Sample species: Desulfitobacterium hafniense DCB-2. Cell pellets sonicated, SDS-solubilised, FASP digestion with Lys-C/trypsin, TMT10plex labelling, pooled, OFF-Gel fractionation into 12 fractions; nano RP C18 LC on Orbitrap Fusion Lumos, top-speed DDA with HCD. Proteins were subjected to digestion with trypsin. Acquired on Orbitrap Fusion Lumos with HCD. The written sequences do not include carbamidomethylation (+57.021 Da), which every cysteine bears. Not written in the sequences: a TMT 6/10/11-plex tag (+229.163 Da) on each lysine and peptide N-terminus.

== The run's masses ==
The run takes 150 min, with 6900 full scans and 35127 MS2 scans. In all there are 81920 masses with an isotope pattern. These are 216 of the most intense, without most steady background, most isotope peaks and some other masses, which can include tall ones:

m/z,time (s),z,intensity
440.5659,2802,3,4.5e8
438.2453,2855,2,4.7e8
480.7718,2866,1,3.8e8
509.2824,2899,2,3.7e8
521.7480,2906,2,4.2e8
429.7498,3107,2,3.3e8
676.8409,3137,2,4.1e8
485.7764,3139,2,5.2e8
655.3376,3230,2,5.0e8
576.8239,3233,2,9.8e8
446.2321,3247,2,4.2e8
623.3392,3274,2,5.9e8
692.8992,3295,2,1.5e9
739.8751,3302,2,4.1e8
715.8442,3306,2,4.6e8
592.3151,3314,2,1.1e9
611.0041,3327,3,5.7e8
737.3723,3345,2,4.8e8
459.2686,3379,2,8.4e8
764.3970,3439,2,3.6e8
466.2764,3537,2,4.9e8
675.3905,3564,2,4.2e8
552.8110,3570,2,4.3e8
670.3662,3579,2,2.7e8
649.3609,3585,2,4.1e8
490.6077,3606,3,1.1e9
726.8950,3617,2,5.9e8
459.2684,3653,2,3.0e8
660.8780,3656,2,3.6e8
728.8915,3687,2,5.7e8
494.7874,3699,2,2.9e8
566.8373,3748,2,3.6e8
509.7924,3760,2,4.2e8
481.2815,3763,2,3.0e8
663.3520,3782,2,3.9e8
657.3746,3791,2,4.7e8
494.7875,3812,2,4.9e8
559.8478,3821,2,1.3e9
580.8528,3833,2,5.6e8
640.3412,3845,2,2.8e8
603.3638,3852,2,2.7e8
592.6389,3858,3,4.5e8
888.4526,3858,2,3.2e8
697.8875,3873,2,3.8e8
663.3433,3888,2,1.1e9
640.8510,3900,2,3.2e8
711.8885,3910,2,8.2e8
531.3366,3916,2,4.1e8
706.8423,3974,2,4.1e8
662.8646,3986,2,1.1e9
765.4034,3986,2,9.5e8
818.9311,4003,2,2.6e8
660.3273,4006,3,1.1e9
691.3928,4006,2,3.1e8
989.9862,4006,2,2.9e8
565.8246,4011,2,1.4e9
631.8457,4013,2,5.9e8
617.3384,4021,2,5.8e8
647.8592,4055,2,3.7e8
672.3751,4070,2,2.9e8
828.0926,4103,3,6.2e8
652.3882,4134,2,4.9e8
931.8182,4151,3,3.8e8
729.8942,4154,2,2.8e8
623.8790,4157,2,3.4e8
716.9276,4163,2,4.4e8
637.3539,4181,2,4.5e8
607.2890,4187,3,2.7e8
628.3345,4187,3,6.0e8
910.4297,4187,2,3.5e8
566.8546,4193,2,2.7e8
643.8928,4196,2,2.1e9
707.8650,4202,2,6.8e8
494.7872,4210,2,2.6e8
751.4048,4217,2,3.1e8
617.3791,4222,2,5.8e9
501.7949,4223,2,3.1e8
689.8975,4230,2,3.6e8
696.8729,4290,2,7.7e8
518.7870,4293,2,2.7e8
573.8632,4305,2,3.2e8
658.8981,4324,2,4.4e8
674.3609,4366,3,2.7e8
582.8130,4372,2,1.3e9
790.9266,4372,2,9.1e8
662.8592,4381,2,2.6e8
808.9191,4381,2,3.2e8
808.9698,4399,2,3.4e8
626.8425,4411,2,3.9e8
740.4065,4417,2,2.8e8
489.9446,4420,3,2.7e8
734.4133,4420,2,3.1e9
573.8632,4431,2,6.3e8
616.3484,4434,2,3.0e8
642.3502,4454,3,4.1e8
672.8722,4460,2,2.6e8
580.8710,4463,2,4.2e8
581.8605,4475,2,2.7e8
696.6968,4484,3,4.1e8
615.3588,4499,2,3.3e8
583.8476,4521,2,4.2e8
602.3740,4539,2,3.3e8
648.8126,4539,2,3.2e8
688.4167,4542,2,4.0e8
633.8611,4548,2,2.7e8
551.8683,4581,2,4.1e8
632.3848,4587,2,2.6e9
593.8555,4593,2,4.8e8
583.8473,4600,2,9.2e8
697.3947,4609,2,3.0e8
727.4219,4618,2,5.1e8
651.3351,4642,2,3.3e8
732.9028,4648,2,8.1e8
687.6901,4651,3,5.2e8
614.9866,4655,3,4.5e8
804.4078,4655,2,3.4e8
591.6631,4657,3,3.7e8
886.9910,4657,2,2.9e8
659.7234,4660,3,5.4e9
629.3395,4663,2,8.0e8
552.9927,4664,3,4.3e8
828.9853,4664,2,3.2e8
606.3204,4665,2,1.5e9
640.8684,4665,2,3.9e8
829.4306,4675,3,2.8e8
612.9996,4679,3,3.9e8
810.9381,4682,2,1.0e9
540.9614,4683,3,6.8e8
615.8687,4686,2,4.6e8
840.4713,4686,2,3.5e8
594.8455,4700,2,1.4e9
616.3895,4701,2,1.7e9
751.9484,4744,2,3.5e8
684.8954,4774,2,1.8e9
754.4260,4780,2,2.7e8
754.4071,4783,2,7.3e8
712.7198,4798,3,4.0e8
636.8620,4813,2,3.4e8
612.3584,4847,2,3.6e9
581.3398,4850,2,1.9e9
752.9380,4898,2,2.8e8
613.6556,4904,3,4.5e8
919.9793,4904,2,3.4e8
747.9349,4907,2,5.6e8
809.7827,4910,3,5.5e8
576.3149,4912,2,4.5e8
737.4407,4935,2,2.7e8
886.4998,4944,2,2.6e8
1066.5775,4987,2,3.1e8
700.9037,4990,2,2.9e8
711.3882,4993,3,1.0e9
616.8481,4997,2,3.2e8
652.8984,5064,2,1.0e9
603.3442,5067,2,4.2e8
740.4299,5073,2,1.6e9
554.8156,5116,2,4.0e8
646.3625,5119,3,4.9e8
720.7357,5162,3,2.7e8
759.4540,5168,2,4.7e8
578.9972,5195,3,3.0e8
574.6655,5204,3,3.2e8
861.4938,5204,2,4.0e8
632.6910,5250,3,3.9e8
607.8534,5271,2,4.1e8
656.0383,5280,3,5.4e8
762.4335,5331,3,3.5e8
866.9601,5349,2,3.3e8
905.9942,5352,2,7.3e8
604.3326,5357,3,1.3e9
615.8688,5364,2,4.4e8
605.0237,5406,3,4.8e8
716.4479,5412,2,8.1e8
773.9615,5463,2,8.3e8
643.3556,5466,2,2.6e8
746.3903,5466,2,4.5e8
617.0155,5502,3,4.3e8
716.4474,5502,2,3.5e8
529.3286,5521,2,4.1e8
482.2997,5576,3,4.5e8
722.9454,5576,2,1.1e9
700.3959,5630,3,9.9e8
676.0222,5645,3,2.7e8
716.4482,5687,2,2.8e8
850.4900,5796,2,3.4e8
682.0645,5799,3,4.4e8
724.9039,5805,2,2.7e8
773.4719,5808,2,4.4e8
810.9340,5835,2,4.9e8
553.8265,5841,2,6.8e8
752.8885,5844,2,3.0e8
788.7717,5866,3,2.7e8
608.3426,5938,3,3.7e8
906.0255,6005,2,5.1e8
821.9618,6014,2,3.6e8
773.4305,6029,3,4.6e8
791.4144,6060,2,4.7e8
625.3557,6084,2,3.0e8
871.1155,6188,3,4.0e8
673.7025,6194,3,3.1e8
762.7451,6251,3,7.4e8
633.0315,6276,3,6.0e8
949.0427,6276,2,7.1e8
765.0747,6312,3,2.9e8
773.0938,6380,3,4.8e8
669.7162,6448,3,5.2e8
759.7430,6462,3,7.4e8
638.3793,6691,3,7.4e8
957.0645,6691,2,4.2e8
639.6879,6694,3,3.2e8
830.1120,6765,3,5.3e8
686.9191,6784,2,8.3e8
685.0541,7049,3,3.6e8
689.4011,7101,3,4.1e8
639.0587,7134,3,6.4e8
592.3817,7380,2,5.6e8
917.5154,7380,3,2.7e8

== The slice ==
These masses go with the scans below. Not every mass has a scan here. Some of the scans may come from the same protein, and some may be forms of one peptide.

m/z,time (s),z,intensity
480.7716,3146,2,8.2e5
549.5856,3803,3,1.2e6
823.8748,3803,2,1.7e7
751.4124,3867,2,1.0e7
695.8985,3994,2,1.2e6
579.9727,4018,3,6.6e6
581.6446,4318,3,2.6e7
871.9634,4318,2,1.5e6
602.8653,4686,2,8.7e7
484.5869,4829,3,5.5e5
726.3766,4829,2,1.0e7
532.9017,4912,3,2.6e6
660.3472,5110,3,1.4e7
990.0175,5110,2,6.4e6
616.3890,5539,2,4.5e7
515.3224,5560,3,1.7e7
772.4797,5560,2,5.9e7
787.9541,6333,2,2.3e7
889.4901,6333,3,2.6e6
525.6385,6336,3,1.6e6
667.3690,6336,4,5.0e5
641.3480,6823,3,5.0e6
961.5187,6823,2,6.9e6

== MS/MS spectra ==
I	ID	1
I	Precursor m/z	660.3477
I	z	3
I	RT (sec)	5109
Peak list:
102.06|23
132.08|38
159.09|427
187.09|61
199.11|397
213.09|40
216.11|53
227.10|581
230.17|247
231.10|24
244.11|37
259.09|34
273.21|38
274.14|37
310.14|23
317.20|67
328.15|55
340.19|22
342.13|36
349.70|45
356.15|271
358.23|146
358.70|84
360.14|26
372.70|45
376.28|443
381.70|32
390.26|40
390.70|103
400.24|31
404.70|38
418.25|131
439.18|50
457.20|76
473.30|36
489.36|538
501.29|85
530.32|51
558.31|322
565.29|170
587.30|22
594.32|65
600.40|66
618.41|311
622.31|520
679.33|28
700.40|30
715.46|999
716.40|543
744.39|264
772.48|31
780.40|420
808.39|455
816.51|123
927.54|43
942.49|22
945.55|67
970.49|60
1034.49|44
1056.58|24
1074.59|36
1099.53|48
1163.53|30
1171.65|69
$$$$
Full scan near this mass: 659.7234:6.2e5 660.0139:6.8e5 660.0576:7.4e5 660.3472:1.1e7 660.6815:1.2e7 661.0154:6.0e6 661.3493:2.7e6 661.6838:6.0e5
Peaks accounted for:
715.46  y4
227.10  internal-PE
489.36  y2
622.31  b4
808.39  b5
376.28  y1
159.09  imm. W
780.40  a5
199.11  internal-TP
558.31  b4-CH4SO
618.41  y3
356.15  internal-PEE
744.39  b5-CH4SO
230.17  tag ion
565.29  b3
358.23  y4²⁺
418.25  b2
816.51  y5
501.29  b3-CH4SO
457.20  internal-PEET
1171.65  y8
945.55  y6
317.20  b1
600.40  y3-H2O
594.32  a4
970.49  b7-CH4SO
328.15  internal-ETP
216.11  internal-GW-CO
1099.53  b8-CH4SO
1034.49  b7
927.54  y6-H2O
213.09  internal-ET-H2O
390.26  a2
244.11  internal-GW
342.13  internal-EET-H2O
1074.59  y7
259.09  internal-EE
400.24  b2-H2O
1163.53  b8
360.14  internal-EET
231.10  internal-ET
1056.58  y7-H2O
102.06  imm. E
310.14  internal-ETP-H2O
340.19  internal-PEL
Possible peptides:
- STM(ox)GWPEETPELK [very strong]
Source protein: Valine--tRNA ligase (valS, B8FVG4)

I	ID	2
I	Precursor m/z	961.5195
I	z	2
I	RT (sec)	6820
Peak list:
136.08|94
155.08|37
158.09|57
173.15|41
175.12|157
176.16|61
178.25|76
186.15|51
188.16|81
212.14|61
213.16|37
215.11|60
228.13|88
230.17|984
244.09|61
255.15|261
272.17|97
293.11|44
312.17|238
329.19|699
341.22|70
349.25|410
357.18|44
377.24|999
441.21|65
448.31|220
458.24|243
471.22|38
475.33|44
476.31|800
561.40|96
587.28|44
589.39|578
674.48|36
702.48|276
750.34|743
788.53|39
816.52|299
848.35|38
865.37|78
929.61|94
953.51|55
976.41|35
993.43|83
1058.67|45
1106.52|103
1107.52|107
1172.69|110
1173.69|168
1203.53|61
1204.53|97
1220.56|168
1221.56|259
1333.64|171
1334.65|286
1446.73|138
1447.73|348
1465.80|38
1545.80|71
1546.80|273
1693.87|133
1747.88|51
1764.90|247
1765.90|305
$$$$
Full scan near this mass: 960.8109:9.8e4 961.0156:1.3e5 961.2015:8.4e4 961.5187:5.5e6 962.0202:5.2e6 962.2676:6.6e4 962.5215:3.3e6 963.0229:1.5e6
Peaks accounted for:
377.24  b1
230.17  tag ion
476.31  b2
750.34  y6
329.19  y3
589.39  b3
349.25  a1
816.52  b5
702.48  b4
255.15  y2-NH3
458.24  y4
312.17  y3-NH3
448.31  a2
1333.64  y11
1220.56  y10
175.12  y1
1446.73  y12
1172.69  b8
1107.52  y9 isotope
1106.52  y9
272.17  y2
561.40  a3
136.08  imm. Y
929.61  b6
228.13  internal-LN
993.43  y8
865.37  y7
1545.80  y13
341.22  internal-LLN
441.21  y4-NH3
1203.53  y10-NH3
244.09  internal-QD
158.09  y1-NH3
357.18  internal-LQD
587.28  y5
293.11  internal-YE
788.53  a5
848.35  y7-NH3
471.22  internal-NLQD
213.16  internal-VL
155.08  internal-GP
674.48  a4
976.41  y8-NH3
Possible peptides:
- FVLLNLQDYEEGPR [very strong]
Source protein: Valine--tRNA ligase (valS, B8FVG4)

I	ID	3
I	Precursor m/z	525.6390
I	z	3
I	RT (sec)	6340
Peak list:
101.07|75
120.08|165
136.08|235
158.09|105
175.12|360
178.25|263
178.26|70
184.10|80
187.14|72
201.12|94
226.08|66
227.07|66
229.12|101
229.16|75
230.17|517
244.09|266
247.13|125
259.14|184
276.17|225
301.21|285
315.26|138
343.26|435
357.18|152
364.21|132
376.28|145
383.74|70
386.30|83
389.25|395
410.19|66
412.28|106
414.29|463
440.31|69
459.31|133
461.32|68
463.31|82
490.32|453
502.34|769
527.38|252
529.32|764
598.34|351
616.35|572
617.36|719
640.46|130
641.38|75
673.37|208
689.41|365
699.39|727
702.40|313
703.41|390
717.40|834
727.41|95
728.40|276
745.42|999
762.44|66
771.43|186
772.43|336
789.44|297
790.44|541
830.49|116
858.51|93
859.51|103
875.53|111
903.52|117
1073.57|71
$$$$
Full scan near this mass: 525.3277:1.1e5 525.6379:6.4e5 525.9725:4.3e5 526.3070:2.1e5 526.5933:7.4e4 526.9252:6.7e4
Peaks accounted for:
745.42  y6
717.40  b5
502.34  y4
529.32  b3
699.39  b5-H2O
617.36  y5
616.35  b4
230.17  tag ion
414.29  b2
389.25  y3
689.41  a5
175.12  y1
598.34  b4-H2O
301.21  b1
728.40  y6-NH3
244.09  internal-QD
276.17  y2
259.14  y2-NH3
357.18  internal-IQD
364.21  y6-H2O²⁺
830.49  b6
158.09  y1-NH3
229.12  internal-ID
727.41  y6-H2O
201.12  internal-ID-CO
858.51  y7
386.30  a2
101.07  imm. Q
1073.57  b8
Possible peptides:
- AIDSTIQDILTR [very strong]
Source protein: Valine--tRNA ligase (valS, B8FVG4)

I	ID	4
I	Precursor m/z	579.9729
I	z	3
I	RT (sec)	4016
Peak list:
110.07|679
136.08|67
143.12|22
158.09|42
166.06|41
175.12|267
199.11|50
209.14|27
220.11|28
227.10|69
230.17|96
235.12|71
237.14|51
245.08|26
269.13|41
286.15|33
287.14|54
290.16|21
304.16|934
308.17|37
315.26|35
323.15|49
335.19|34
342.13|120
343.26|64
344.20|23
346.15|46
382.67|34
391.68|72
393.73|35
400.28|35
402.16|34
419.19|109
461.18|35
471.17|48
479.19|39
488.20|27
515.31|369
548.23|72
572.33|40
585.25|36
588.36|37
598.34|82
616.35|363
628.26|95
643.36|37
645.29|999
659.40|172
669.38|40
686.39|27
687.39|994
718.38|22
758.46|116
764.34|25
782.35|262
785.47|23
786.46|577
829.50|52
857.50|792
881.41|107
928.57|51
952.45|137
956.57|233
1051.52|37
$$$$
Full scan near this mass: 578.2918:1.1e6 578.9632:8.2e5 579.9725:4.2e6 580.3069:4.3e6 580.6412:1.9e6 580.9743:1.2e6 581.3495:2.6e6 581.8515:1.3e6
Peaks accounted for:
645.29  y5
687.39  b5
304.16  y2
857.50  b7
110.07  imm. H
786.46  b6
515.31  b3
616.35  b4
175.12  y1
782.35  y6
956.57  b8
659.40  a5
952.45  y8
342.13  internal-PED
758.46  a6
419.19  y3
881.41  y7
230.17  tag ion
628.26  y5-NH3
598.34  b4-H2O
548.23  y4
391.68  y6²⁺
235.12  internal-HP
227.10  internal-PE
343.26  b1
287.14  y2-NH3
829.50  a7
928.57  a8
237.14  internal-VH
199.11  internal-PE-CO
323.15  y5²⁺
471.17  internal-PEDE
158.09  y1-NH3
669.38  b5-H2O
479.19  internal-HPED
588.36  a4
1051.52  y9
308.17  internal-AVH
315.26  a1
400.28  b2
402.16  y3-NH3
382.67  y6-H2O²⁺
286.15  y2-H2O
209.14  internal-VH-CO
245.08  internal-ED
764.34  y6-H2O
Possible peptides:
- LGDTAVAVHPEDER [very strong]
Source protein: Valine--tRNA ligase (valS, B8FVG4)

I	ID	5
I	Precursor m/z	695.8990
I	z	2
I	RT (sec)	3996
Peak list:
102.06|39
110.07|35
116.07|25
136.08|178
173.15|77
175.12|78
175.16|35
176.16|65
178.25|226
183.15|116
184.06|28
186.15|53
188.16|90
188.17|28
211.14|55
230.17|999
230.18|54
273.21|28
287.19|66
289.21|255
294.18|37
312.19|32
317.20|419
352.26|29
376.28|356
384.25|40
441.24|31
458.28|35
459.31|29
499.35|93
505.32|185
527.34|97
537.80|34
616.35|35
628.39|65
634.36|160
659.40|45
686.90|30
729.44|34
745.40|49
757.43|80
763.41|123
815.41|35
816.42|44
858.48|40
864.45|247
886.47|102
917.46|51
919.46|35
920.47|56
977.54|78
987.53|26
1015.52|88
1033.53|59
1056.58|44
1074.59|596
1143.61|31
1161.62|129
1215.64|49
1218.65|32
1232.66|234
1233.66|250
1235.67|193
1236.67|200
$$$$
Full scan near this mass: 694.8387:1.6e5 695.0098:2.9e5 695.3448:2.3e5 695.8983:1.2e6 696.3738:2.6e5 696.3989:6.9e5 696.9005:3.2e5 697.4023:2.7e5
Peaks accounted for:
230.17  tag ion
1074.59  y7
317.20  b1
376.28  y1
289.21  a1
864.45  y5
505.32  y2
634.36  y3
763.41  y4
183.15  internal-PL-CO
886.47  b6
527.34  b3
499.35  a3
1015.52  b7
757.43  b5
977.54  y6
628.39  b4
211.14  internal-PL
745.40  y4-H2O
1056.58  y7-H2O
858.48  a6
102.06  imm. E
294.18  internal-PLT-H2O
616.35  y3-H2O
537.80  y7²⁺
729.44  a5
312.19  internal-PLT
441.24  internal-PLTE
686.90  parent-H2O²⁺
987.53  a7
Possible peptides:
- SPLTEEEK [very strong]
Source protein: ABC transporter related (Dhaf_2299, B8FT96)

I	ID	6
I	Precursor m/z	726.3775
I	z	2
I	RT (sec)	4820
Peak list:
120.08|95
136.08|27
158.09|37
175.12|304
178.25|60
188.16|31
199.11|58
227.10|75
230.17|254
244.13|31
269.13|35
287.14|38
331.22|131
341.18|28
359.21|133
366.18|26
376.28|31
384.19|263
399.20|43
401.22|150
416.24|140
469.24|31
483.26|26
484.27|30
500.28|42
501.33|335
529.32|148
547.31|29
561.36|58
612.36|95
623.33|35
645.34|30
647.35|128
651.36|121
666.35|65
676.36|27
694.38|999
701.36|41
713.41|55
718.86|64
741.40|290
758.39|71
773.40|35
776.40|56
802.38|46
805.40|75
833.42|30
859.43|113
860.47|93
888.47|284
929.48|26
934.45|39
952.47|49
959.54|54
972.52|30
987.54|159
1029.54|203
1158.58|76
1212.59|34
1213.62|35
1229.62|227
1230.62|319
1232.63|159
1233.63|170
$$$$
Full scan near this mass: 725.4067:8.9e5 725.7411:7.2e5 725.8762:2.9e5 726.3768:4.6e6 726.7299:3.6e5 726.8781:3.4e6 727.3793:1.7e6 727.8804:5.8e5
Peaks accounted for:
694.38  parent-CH4SO²⁺
501.33  a3
175.12  y1
741.40  b5-CH4SO
888.47  b6-CH4SO
384.19  y3-NH3
230.17  tag ion
1029.54  y9-CH4SO
987.54  b7-CH4SO
401.22  y3
529.32  b3
416.24  b2
359.21  b1
331.22  a1
647.35  y5
859.43  y7-CH4SO
612.36  b4-CH4SO
120.08  imm. F
805.40  b5
758.39  y6-H2O
776.40  y6
952.47  b6
500.28  y4
934.45  b6-H2O
287.14  y2-NH3
158.09  y1-NH3
972.52  y8-CH4SO
676.36  b4
483.26  y4-NH3
Possible peptides:
- EGIM(ox)EFVPER [very strong]
Source protein: Valine--tRNA ligase (valS, B8FVG4)

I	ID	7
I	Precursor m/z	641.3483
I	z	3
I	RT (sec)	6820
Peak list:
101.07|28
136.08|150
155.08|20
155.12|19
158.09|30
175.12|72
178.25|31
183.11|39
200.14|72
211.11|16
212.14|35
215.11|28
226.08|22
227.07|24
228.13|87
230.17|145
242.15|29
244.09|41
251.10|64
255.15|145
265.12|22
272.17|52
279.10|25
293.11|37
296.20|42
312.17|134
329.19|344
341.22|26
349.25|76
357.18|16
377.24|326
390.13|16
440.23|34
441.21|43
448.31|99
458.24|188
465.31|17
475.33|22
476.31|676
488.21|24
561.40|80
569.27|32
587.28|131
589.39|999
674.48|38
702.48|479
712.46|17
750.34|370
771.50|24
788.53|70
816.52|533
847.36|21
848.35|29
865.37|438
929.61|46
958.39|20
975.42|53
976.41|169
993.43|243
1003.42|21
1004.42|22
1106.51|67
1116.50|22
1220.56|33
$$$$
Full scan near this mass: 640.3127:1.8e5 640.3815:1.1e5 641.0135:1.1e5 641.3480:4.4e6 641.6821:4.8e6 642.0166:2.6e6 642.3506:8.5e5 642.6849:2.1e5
Same neutral mass as scan 2, at another charge and at about the same time. The peaks in common include that scan's y3, y4, y5, y6, y7, y8, y9 and y10.
Peaks accounted for:
589.39  b3
476.31  b2
816.52  b5
702.48  b4
865.37  y7
750.34  y6
329.19  y3
377.24  b1
993.43  y8
458.24  y4
976.41  y8-NH3
136.08  imm. Y
255.15  y2-NH3
230.17  tag ion
312.17  y3-NH3
587.28  y5
448.31  a2
228.13  internal-LN
561.40  a3
349.25  a1
175.12  y1
200.14  internal-LN-CO
788.53  a5
1106.51  y9
251.10  internal-DY-CO
975.42  y8-H2O
272.17  y2
929.61  b6
441.21  y4-NH3
244.09  internal-QD
674.48  a4
293.11  internal-YE
440.23  y4-H2O
1220.56  y10
569.27  y5-H2O
158.09  y1-NH3
242.15  internal-LQ
848.35  y7-NH3
101.07  imm. Q
341.22  internal-LLN
279.10  internal-DY
488.21  y8-H2O²⁺
265.12  internal-YE-CO
847.36  y7-H2O
155.08  internal-GP
357.18  internal-LQD
Possible peptides:
- FVLLNLQDYEEGPR [very strong]
Source protein: Valine--tRNA ligase (valS, B8FVG4)

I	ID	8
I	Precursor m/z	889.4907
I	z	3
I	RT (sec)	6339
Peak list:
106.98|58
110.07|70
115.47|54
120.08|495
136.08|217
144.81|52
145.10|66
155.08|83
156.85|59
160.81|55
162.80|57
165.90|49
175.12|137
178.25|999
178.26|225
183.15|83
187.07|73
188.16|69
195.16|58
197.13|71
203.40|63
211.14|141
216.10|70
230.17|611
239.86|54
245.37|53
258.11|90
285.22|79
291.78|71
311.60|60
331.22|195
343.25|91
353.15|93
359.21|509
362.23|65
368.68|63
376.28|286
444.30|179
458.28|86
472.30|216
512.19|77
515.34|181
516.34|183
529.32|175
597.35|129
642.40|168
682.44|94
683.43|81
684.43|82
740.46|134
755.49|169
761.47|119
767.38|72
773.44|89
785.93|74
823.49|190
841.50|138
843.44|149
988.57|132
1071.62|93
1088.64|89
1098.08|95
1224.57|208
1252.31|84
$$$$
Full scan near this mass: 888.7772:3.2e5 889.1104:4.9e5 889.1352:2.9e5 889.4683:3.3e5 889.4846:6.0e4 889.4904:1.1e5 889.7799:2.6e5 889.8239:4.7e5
Peaks accounted for:
230.17  tag ion
359.21  b1
120.08  imm. F
376.28  y1
136.08  imm. Y
472.30  b2
331.22  a1
444.30  a2
843.44  y13²⁺
597.35  y9²⁺
761.47  y6
1098.08  y18²⁺
682.44  b4
785.93  y12²⁺
216.10  internal-GTG
Possible peptides:
- EIPIIADDYVDREFGTGAVK [strong]
Source protein: Valine--tRNA ligase (valS, B8FVG4)

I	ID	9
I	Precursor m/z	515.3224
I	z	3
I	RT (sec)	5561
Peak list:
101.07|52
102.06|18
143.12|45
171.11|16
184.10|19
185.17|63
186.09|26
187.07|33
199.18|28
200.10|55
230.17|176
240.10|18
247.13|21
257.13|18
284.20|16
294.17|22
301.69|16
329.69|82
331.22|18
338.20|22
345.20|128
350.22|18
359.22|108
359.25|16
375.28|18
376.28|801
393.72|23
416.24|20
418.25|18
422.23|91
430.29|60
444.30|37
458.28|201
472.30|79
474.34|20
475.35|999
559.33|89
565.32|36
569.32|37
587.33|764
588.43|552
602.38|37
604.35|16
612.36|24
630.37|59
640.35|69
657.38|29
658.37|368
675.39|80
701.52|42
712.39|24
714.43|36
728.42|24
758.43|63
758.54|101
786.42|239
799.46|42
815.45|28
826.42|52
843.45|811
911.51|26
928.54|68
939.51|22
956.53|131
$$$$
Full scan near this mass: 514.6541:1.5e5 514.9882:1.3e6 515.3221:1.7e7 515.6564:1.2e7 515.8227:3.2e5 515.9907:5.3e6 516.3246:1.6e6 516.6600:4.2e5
Peaks accounted for:
475.35  y2
843.45  b6
376.28  y1
587.33  b3
588.43  y3
658.37  b4
786.42  b5
458.28  b2
230.17  tag ion
956.53  b7
345.20  b1
758.54  y5
559.33  a3
640.35  b4-H2O
928.54  a7
758.43  a5
430.29  a2
630.37  a4
200.10  internal-AQ
101.07  imm. Q
826.42  b6-NH3
143.12  internal-GL-CO
701.52  y4
569.32  b3-H2O
815.45  a6
186.09  internal-QG
939.51  b7-NH3
257.13  internal-AQG
102.06  imm. E
171.11  internal-GL
359.25  y1-NH3
284.20  internal-GLL
Possible peptides:
- DLEAQGLLVK [very strong]
Source protein: Valine--tRNA ligase (valS, B8FVG4)

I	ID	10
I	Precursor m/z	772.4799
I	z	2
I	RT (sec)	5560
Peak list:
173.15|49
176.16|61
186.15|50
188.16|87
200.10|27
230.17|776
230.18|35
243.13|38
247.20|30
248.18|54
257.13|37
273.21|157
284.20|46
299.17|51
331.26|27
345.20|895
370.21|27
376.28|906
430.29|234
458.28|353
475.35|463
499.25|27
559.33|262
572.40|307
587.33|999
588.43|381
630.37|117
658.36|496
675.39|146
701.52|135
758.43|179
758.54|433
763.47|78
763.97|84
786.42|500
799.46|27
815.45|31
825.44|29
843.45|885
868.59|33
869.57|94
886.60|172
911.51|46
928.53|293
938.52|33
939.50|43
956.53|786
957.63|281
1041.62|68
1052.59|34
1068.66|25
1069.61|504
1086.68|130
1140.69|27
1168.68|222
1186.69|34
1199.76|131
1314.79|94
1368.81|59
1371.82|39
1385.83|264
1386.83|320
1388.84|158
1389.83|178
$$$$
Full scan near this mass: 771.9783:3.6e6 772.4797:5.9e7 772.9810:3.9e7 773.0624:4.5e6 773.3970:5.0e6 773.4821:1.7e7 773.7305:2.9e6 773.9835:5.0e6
The same neutral mass as scan 9, in a different charge state and at about the same time. Recurring here: scan 9's b5, b6, b7, y1, y2, y3, y4 and y5.
Peaks accounted for:
587.33  b3
376.28  y1
345.20  b1
843.45  b6
956.53  b7
230.17  tag ion
1069.61  b8
786.42  b5
658.36  b4
475.35  y2
758.54  y5
588.43  y3
458.28  b2
928.53  a7
957.63  y7
559.33  a3
430.29  a2
1168.68  b9
758.43  a5
886.60  y6
701.52  y4
1199.76  y9
1086.68  y8
630.37  a4
869.57  y6-NH3
763.97  parent-NH3²⁺
763.47  parent-H2O²⁺
1041.62  a8
299.17  internal-QGL
284.20  internal-GLL
939.50  b7-NH3
243.13  internal-LE
257.13  internal-AQG
1052.59  b8-NH3
938.52  b7-H2O
815.45  a6
825.44  b6-H2O
370.21  internal-AQGL
200.10  internal-AQ
1140.69  a9
1068.66  y8-H2O
Possible peptides:
- DLEAQGLLVK [very strong]
Source protein: Valine--tRNA ligase (valS, B8FVG4)

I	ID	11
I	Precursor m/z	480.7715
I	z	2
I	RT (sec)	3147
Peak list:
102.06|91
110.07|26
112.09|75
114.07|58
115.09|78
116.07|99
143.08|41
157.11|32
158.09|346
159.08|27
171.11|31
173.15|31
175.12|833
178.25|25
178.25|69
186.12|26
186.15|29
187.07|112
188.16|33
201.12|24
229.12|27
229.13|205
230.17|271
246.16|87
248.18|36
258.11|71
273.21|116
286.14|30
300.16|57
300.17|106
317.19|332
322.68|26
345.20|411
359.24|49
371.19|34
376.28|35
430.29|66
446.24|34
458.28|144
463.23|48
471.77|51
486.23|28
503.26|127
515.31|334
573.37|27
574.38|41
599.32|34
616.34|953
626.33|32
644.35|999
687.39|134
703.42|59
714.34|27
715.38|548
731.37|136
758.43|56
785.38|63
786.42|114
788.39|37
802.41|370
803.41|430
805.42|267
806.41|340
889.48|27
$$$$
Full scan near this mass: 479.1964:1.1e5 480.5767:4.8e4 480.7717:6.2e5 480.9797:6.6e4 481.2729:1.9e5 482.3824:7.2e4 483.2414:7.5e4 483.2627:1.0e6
Peaks accounted for:
644.35  b4
616.34  y6
175.12  y1
715.38  b5
345.20  b1
158.09  y1-NH3
515.31  b3
317.19  y3
230.17  tag ion
229.13  y2-NH3
458.28  b2
687.39  a5
503.26  y5
786.42  b6
187.07  internal-GE
300.17  y3-NH3
102.06  imm. E
246.16  y2
115.09  internal-AA-CO
112.09  imm. R-NH3
258.11  internal-GEA
430.29  a2
300.16  internal-LGE
758.43  a6
471.77  parent-H2O²⁺
143.08  internal-AA
599.32  y6-NH3
446.24  y4
371.19  internal-LGEA
157.11  y1-H2O
171.11  internal-LG
486.23  y5-NH3
159.08  internal-GE-CO
Possible peptides:
- DLGEAAR [very strong]
Source protein: Valine--tRNA ligase (valS, B8FVG4)

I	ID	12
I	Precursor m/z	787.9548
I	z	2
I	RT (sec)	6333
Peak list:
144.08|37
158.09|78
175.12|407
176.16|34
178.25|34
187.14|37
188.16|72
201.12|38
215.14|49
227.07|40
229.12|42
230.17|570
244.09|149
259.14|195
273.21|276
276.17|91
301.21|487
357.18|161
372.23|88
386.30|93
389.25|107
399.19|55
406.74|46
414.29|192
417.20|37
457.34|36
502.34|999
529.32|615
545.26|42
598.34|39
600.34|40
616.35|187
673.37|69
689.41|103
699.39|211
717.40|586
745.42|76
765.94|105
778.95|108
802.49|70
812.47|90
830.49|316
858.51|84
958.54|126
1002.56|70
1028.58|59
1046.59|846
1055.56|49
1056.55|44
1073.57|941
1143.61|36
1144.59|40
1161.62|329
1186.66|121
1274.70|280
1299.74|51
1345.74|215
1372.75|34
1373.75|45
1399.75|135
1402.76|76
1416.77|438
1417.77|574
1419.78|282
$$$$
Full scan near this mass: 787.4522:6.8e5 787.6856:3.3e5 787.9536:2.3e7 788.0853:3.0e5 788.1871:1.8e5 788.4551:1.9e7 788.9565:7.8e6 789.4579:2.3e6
Same neutral mass as scan 3, at another charge and at about the same time. Shared peaks include that scan's b6, b8, y1, y2, y3, y4, y6 and y7.
Peaks accounted for:
502.34  y4
1073.57  b8
1046.59  y9
529.32  b3
717.40  b5
230.17  tag ion
301.21  b1
175.12  y1
1161.62  y10
830.49  b6
1274.70  y11
273.21  a1
699.39  b5-H2O
259.14  y2-NH3
414.29  b2
616.35  b4
357.18  internal-IQD
244.09  internal-QD
958.54  b7
1186.66  b9
778.95  parent-H2O²⁺
389.25  y3
689.41  a5
386.30  a2
276.17  y2
812.47  b6-H2O
372.23  y3-NH3
858.51  y7
158.09  y1-NH3
745.42  y6
802.49  a6
1028.58  y9-H2O
1299.74  b10
215.14  internal-TI
1055.56  b8-H2O
1056.55  b8-NH3
229.12  internal-ID
1144.59  y10-NH3
600.34  y5-NH3
598.34  b4-H2O
201.12  internal-ID-CO
187.14  internal-TI-CO
417.20  internal-IDST
1143.61  y10-H2O
Possible peptides:
- AIDSTIQDILTR [very strong]
Source protein: Valine--tRNA ligase (valS, B8FVG4)

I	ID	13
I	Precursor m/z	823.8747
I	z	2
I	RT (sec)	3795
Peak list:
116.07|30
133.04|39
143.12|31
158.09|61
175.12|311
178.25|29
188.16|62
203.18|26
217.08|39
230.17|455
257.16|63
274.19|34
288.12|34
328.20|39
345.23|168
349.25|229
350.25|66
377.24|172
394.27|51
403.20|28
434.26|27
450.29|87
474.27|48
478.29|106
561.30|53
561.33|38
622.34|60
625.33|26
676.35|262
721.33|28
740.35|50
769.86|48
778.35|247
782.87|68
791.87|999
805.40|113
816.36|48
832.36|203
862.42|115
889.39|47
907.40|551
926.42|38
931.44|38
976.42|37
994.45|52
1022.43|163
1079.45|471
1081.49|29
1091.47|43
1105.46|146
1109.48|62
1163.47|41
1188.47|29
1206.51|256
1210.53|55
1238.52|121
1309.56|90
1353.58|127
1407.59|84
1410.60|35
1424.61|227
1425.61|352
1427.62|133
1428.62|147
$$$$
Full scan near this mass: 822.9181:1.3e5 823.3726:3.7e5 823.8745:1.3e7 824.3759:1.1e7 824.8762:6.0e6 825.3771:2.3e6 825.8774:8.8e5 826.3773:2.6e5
Peaks accounted for:
791.87  parent-CH4SO²⁺
907.40  y8
230.17  tag ion
175.12  y1
676.35  b4-CH4SO
1206.51  y11-CH4SO
778.35  y7
349.25  a1
377.24  b1
345.23  y3
1022.43  y9
1105.46  y10-CH4SO
1238.52  b9-CH4SO
862.42  b6-CH4SO
805.40  b5-CH4SO
478.29  b2
1309.56  b10-CH4SO
450.29  a2
257.16  y2-NH3
1109.48  b8-CH4SO
158.09  y1-NH3
561.30  y5
740.35  b4
474.27  y4
889.39  y8-H2O
328.20  y3-NH3
133.04  imm. C(cam)
561.33  b3-CH4SO
926.42  b6
288.12  internal-SEA
274.19  y2
721.33  y6
625.33  b3
Possible peptides:
- FTM(ox)DEGCSEAVR [very strong]
Source protein: Valine--tRNA ligase (valS, B8FVG4)

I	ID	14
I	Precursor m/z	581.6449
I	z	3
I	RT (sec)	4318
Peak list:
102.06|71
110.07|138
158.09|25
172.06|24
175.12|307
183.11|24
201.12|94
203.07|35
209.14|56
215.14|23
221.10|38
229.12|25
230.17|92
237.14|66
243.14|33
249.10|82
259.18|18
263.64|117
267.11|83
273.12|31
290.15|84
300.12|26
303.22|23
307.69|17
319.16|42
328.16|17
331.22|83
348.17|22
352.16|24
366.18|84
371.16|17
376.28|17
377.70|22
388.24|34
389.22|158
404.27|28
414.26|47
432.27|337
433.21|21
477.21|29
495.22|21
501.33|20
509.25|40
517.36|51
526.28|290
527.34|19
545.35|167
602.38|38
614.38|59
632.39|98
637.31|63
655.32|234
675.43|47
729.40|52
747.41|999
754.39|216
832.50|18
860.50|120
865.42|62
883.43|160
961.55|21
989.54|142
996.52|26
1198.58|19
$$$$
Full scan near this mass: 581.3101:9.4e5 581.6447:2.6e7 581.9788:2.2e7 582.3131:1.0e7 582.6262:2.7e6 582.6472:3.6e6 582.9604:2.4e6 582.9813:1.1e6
Peaks accounted for:
747.41  b5
432.27  b2
175.12  y1
526.28  y4
655.32  y5
754.39  y6
545.35  b3
883.43  y7
389.22  y3
989.54  b7
110.07  imm. H
860.50  b6
263.64  y4²⁺
632.39  b4
201.12  internal-IS
230.17  tag ion
290.15  y2
366.18  internal-VEH
331.22  b1
267.11  internal-EH
249.10  internal-EH-H2O
102.06  imm. E
237.14  internal-HV
637.31  y5-H2O
865.42  y7-H2O
614.38  b4-H2O
209.14  internal-HV-CO
729.40  b5-H2O
517.36  a3
414.26  b2-H2O
319.16  y5-H2O²⁺
509.25  y4-NH3
203.07  internal-SD
243.14  internal-IE
273.12  y2-NH3
404.27  a2
996.52  y8
229.12  internal-DI
158.09  y1-NH3
183.11  internal-IS-H2O
352.16  internal-HVD
303.22  a1
215.14  internal-TI
348.17  internal-VEH-H2O
377.70  y6²⁺
961.55  a7
433.21  y7-H2O²⁺
495.22  internal-EVEH
527.34  b3-H2O
1198.58  y10
832.50  a6
328.16  y5²⁺
Possible peptides:
- TTISDIEVEHVDR [very strong]
Source protein: Valine--tRNA ligase (valS, B8FVG4)

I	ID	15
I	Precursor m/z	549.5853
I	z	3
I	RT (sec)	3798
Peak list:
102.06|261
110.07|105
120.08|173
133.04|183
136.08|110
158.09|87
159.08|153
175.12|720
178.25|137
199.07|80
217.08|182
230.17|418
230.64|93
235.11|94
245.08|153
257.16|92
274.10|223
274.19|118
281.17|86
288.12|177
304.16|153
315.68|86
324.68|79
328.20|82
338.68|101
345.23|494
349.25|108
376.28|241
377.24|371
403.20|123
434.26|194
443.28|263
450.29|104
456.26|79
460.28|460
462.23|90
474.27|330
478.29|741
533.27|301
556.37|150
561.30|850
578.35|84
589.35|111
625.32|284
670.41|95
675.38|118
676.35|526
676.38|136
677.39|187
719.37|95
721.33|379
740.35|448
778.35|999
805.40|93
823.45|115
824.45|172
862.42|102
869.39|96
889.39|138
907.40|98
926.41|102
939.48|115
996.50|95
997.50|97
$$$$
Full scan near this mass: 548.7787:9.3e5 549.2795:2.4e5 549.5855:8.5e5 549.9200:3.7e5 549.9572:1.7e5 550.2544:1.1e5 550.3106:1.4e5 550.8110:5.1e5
The same neutral mass as scan 13, at another charge and at about the same time. Shared peaks include that scan's y1, y2, y3, y4, y5, y6, y7 and y8.
Peaks accounted for:
778.35  y7
561.30  y5
478.29  b2
175.12  y1
676.35  b4-CH4SO
345.23  y3
460.28  b2-H2O
740.35  b4
230.17  tag ion
721.33  y6
377.24  b1
474.27  y4
625.32  b3
102.06  imm. E
133.04  imm. C(cam)
217.08  internal-SE
288.12  internal-SEA
120.08  imm. F
245.08  internal-DE
889.39  y8-H2O
274.19  y2
349.25  a1
450.29  a2
862.42  b6-CH4SO
926.41  b6
907.40  y8
869.39  b5
805.40  b5-CH4SO
257.16  y2-NH3
158.09  y1-NH3
328.20  y3-NH3
199.07  internal-SE-H2O
456.26  y4-H2O
Possible peptides:
- FTM(ox)DEGCSEAVR [very strong]
Source protein: Valine--tRNA ligase (valS, B8FVG4)

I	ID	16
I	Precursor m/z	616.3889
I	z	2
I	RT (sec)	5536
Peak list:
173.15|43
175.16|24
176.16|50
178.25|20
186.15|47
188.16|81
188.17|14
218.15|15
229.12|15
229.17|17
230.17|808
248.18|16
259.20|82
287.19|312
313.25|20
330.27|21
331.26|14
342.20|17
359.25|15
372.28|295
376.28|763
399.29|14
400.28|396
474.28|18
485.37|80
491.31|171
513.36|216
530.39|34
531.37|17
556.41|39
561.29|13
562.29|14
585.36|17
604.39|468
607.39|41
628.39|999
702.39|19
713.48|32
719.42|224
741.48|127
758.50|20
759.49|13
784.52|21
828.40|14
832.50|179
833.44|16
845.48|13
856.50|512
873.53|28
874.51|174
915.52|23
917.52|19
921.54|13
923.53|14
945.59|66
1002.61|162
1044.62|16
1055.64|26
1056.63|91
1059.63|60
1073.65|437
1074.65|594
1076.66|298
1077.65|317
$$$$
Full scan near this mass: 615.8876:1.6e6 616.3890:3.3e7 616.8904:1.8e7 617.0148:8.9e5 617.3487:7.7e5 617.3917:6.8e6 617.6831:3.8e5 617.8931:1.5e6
Peaks accounted for:
628.39  b4
230.17  tag ion
376.28  y1
856.50  b6
604.39  y3
400.28  b2
287.19  b1
372.28  a2
719.42  y4
513.36  b3
832.50  y5
491.31  y2
741.48  b5
259.20  a1
485.37  a3
945.59  y6
607.39  parent-H2O²⁺
713.48  a5
702.39  y4-NH3
474.28  y2-NH3
342.20  internal-LLD
229.12  internal-LD
359.25  y1-NH3
Possible peptides:
- GLLDLDK [very strong]
Source protein: Valine--tRNA ligase (valS, B8FVG4)

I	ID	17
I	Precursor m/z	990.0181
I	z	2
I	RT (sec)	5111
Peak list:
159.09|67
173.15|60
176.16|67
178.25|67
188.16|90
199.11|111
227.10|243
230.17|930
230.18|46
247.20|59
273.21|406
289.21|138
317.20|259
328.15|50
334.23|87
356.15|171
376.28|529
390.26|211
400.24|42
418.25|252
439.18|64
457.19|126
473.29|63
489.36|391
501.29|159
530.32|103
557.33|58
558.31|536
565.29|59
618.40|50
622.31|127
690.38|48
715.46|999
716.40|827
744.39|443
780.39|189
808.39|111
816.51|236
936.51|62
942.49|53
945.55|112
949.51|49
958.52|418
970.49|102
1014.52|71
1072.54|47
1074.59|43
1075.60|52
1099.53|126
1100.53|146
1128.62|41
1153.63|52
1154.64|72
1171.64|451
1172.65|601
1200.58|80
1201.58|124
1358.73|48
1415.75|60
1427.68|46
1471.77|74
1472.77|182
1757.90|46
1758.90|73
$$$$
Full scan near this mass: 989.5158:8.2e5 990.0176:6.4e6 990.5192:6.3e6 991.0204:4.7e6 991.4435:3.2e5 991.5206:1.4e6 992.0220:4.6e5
The same neutral mass as scan 1, at another charge and at about the same time. The peaks in common include scan 1's y1, y2, y3, y4, y5, y6, y7 and y8.
Peaks accounted for:
715.46  y4
230.17  tag ion
1172.65  y8 isotope
558.31  b4-CH4SO
376.28  y1
1171.64  y8
744.39  b5-CH4SO
489.36  y2
317.20  b1
418.25  b2
816.51  y5
390.26  a2
780.39  a5
356.15  internal-PEE
501.29  b3-CH4SO
1100.53  b8-CH4SO isotope
289.21  a1
622.31  b4
1099.53  b8-CH4SO
457.19  internal-PEET
945.55  y6
808.39  b5
970.49  b7-CH4SO
1200.58  b9-CH4SO
1154.64  y8-H2O isotope
159.09  imm. W
565.29  b3
1153.63  y8-H2O
1075.60  y7 isotope
618.40  y3
328.15  internal-ETP
1074.59  y7
400.24  b2-H2O
Possible peptides:
- STM(ox)GWPEETPELK [very strong]
Source protein: Valine--tRNA ligase (valS, B8FVG4)

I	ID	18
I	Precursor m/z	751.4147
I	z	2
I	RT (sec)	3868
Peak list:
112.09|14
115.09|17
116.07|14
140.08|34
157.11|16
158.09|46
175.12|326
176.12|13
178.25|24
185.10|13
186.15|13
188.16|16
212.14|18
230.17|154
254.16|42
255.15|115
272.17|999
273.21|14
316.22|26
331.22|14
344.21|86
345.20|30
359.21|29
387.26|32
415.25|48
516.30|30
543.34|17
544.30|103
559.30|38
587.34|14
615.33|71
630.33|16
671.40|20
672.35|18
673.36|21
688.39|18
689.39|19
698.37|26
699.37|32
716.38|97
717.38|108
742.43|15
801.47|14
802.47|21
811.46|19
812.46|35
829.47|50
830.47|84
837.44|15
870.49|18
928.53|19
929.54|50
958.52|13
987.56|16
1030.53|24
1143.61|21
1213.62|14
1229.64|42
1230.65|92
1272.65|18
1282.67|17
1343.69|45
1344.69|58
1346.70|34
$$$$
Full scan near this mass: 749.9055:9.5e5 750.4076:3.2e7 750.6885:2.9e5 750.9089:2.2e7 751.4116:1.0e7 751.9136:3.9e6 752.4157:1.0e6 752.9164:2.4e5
Peaks accounted for:
175.12  y1
230.17  tag ion
158.09  y1-NH3
359.21  b1
1030.53  y9
1143.61  y10
671.40  b4
870.49  b6
543.34  b3
157.11  y1-H2O
742.43  b5
112.09  imm. R-NH3
331.22  a1
Possible peptides:
- EIAQAQLEQSR [strong]
Source protein: Valine--tRNA ligase (valS, B8FVG4)
Likely also present: NAEATLVGQDPR (2+), giving y2 272.17, b2 415.25, b3 544.30, b4 615.33, b5 716.38, b6 829.47, b7 928.53

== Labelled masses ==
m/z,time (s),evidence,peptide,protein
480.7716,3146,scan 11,DLGEAAR,valS
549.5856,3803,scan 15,FTM(ox)DEGCSEAVR,valS
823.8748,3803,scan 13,FTM(ox)DEGCSEAVR,valS
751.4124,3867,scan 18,EIAQAQLEQSR,valS
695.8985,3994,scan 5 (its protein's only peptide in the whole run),SPLTEEEK,ABC transporter related (B8FT96) (rests on one peptide)
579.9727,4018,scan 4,LGDTAVAVHPEDER,valS
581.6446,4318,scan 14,TTISDIEVEHVDR,valS
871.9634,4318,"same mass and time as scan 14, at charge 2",TTISDIEVEHVDR,valS
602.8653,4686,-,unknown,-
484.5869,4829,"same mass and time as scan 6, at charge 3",EGIM(ox)EFVPER,valS
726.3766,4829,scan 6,EGIM(ox)EFVPER,valS
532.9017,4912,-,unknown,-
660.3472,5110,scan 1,STM(ox)GWPEETPELK,valS
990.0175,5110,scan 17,STM(ox)GWPEETPELK,valS
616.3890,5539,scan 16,GLLDLDK,valS
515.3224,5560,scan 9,DLEAQGLLVK,valS
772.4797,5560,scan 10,DLEAQGLLVK,valS
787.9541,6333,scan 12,AIDSTIQDILTR,valS
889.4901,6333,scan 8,EIPIIADDYVDREFGTGAVK,valS
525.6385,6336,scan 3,AIDSTIQDILTR,valS
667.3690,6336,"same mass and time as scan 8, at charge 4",EIPIIADDYVDREFGTGAVK,valS
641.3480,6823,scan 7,FVLLNLQDYEEGPR,valS
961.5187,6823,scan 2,FVLLNLQDYEEGPR,valS

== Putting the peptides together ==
- Scans 1, 2, 3, 4, 6, 7, 8, 9, 10, 11, 12, 13, 14, 15, 16, 17 and 18: 12 peptides of Valine--tRNA ligase (valS, B8FVG4). These scans cover residues 59-70, 148-159, 186-198, 227-240, 257-276, 328-337, 380-389, 464-476, 587-600, 629-635, 811-817 and 825-835 of its 881 residues.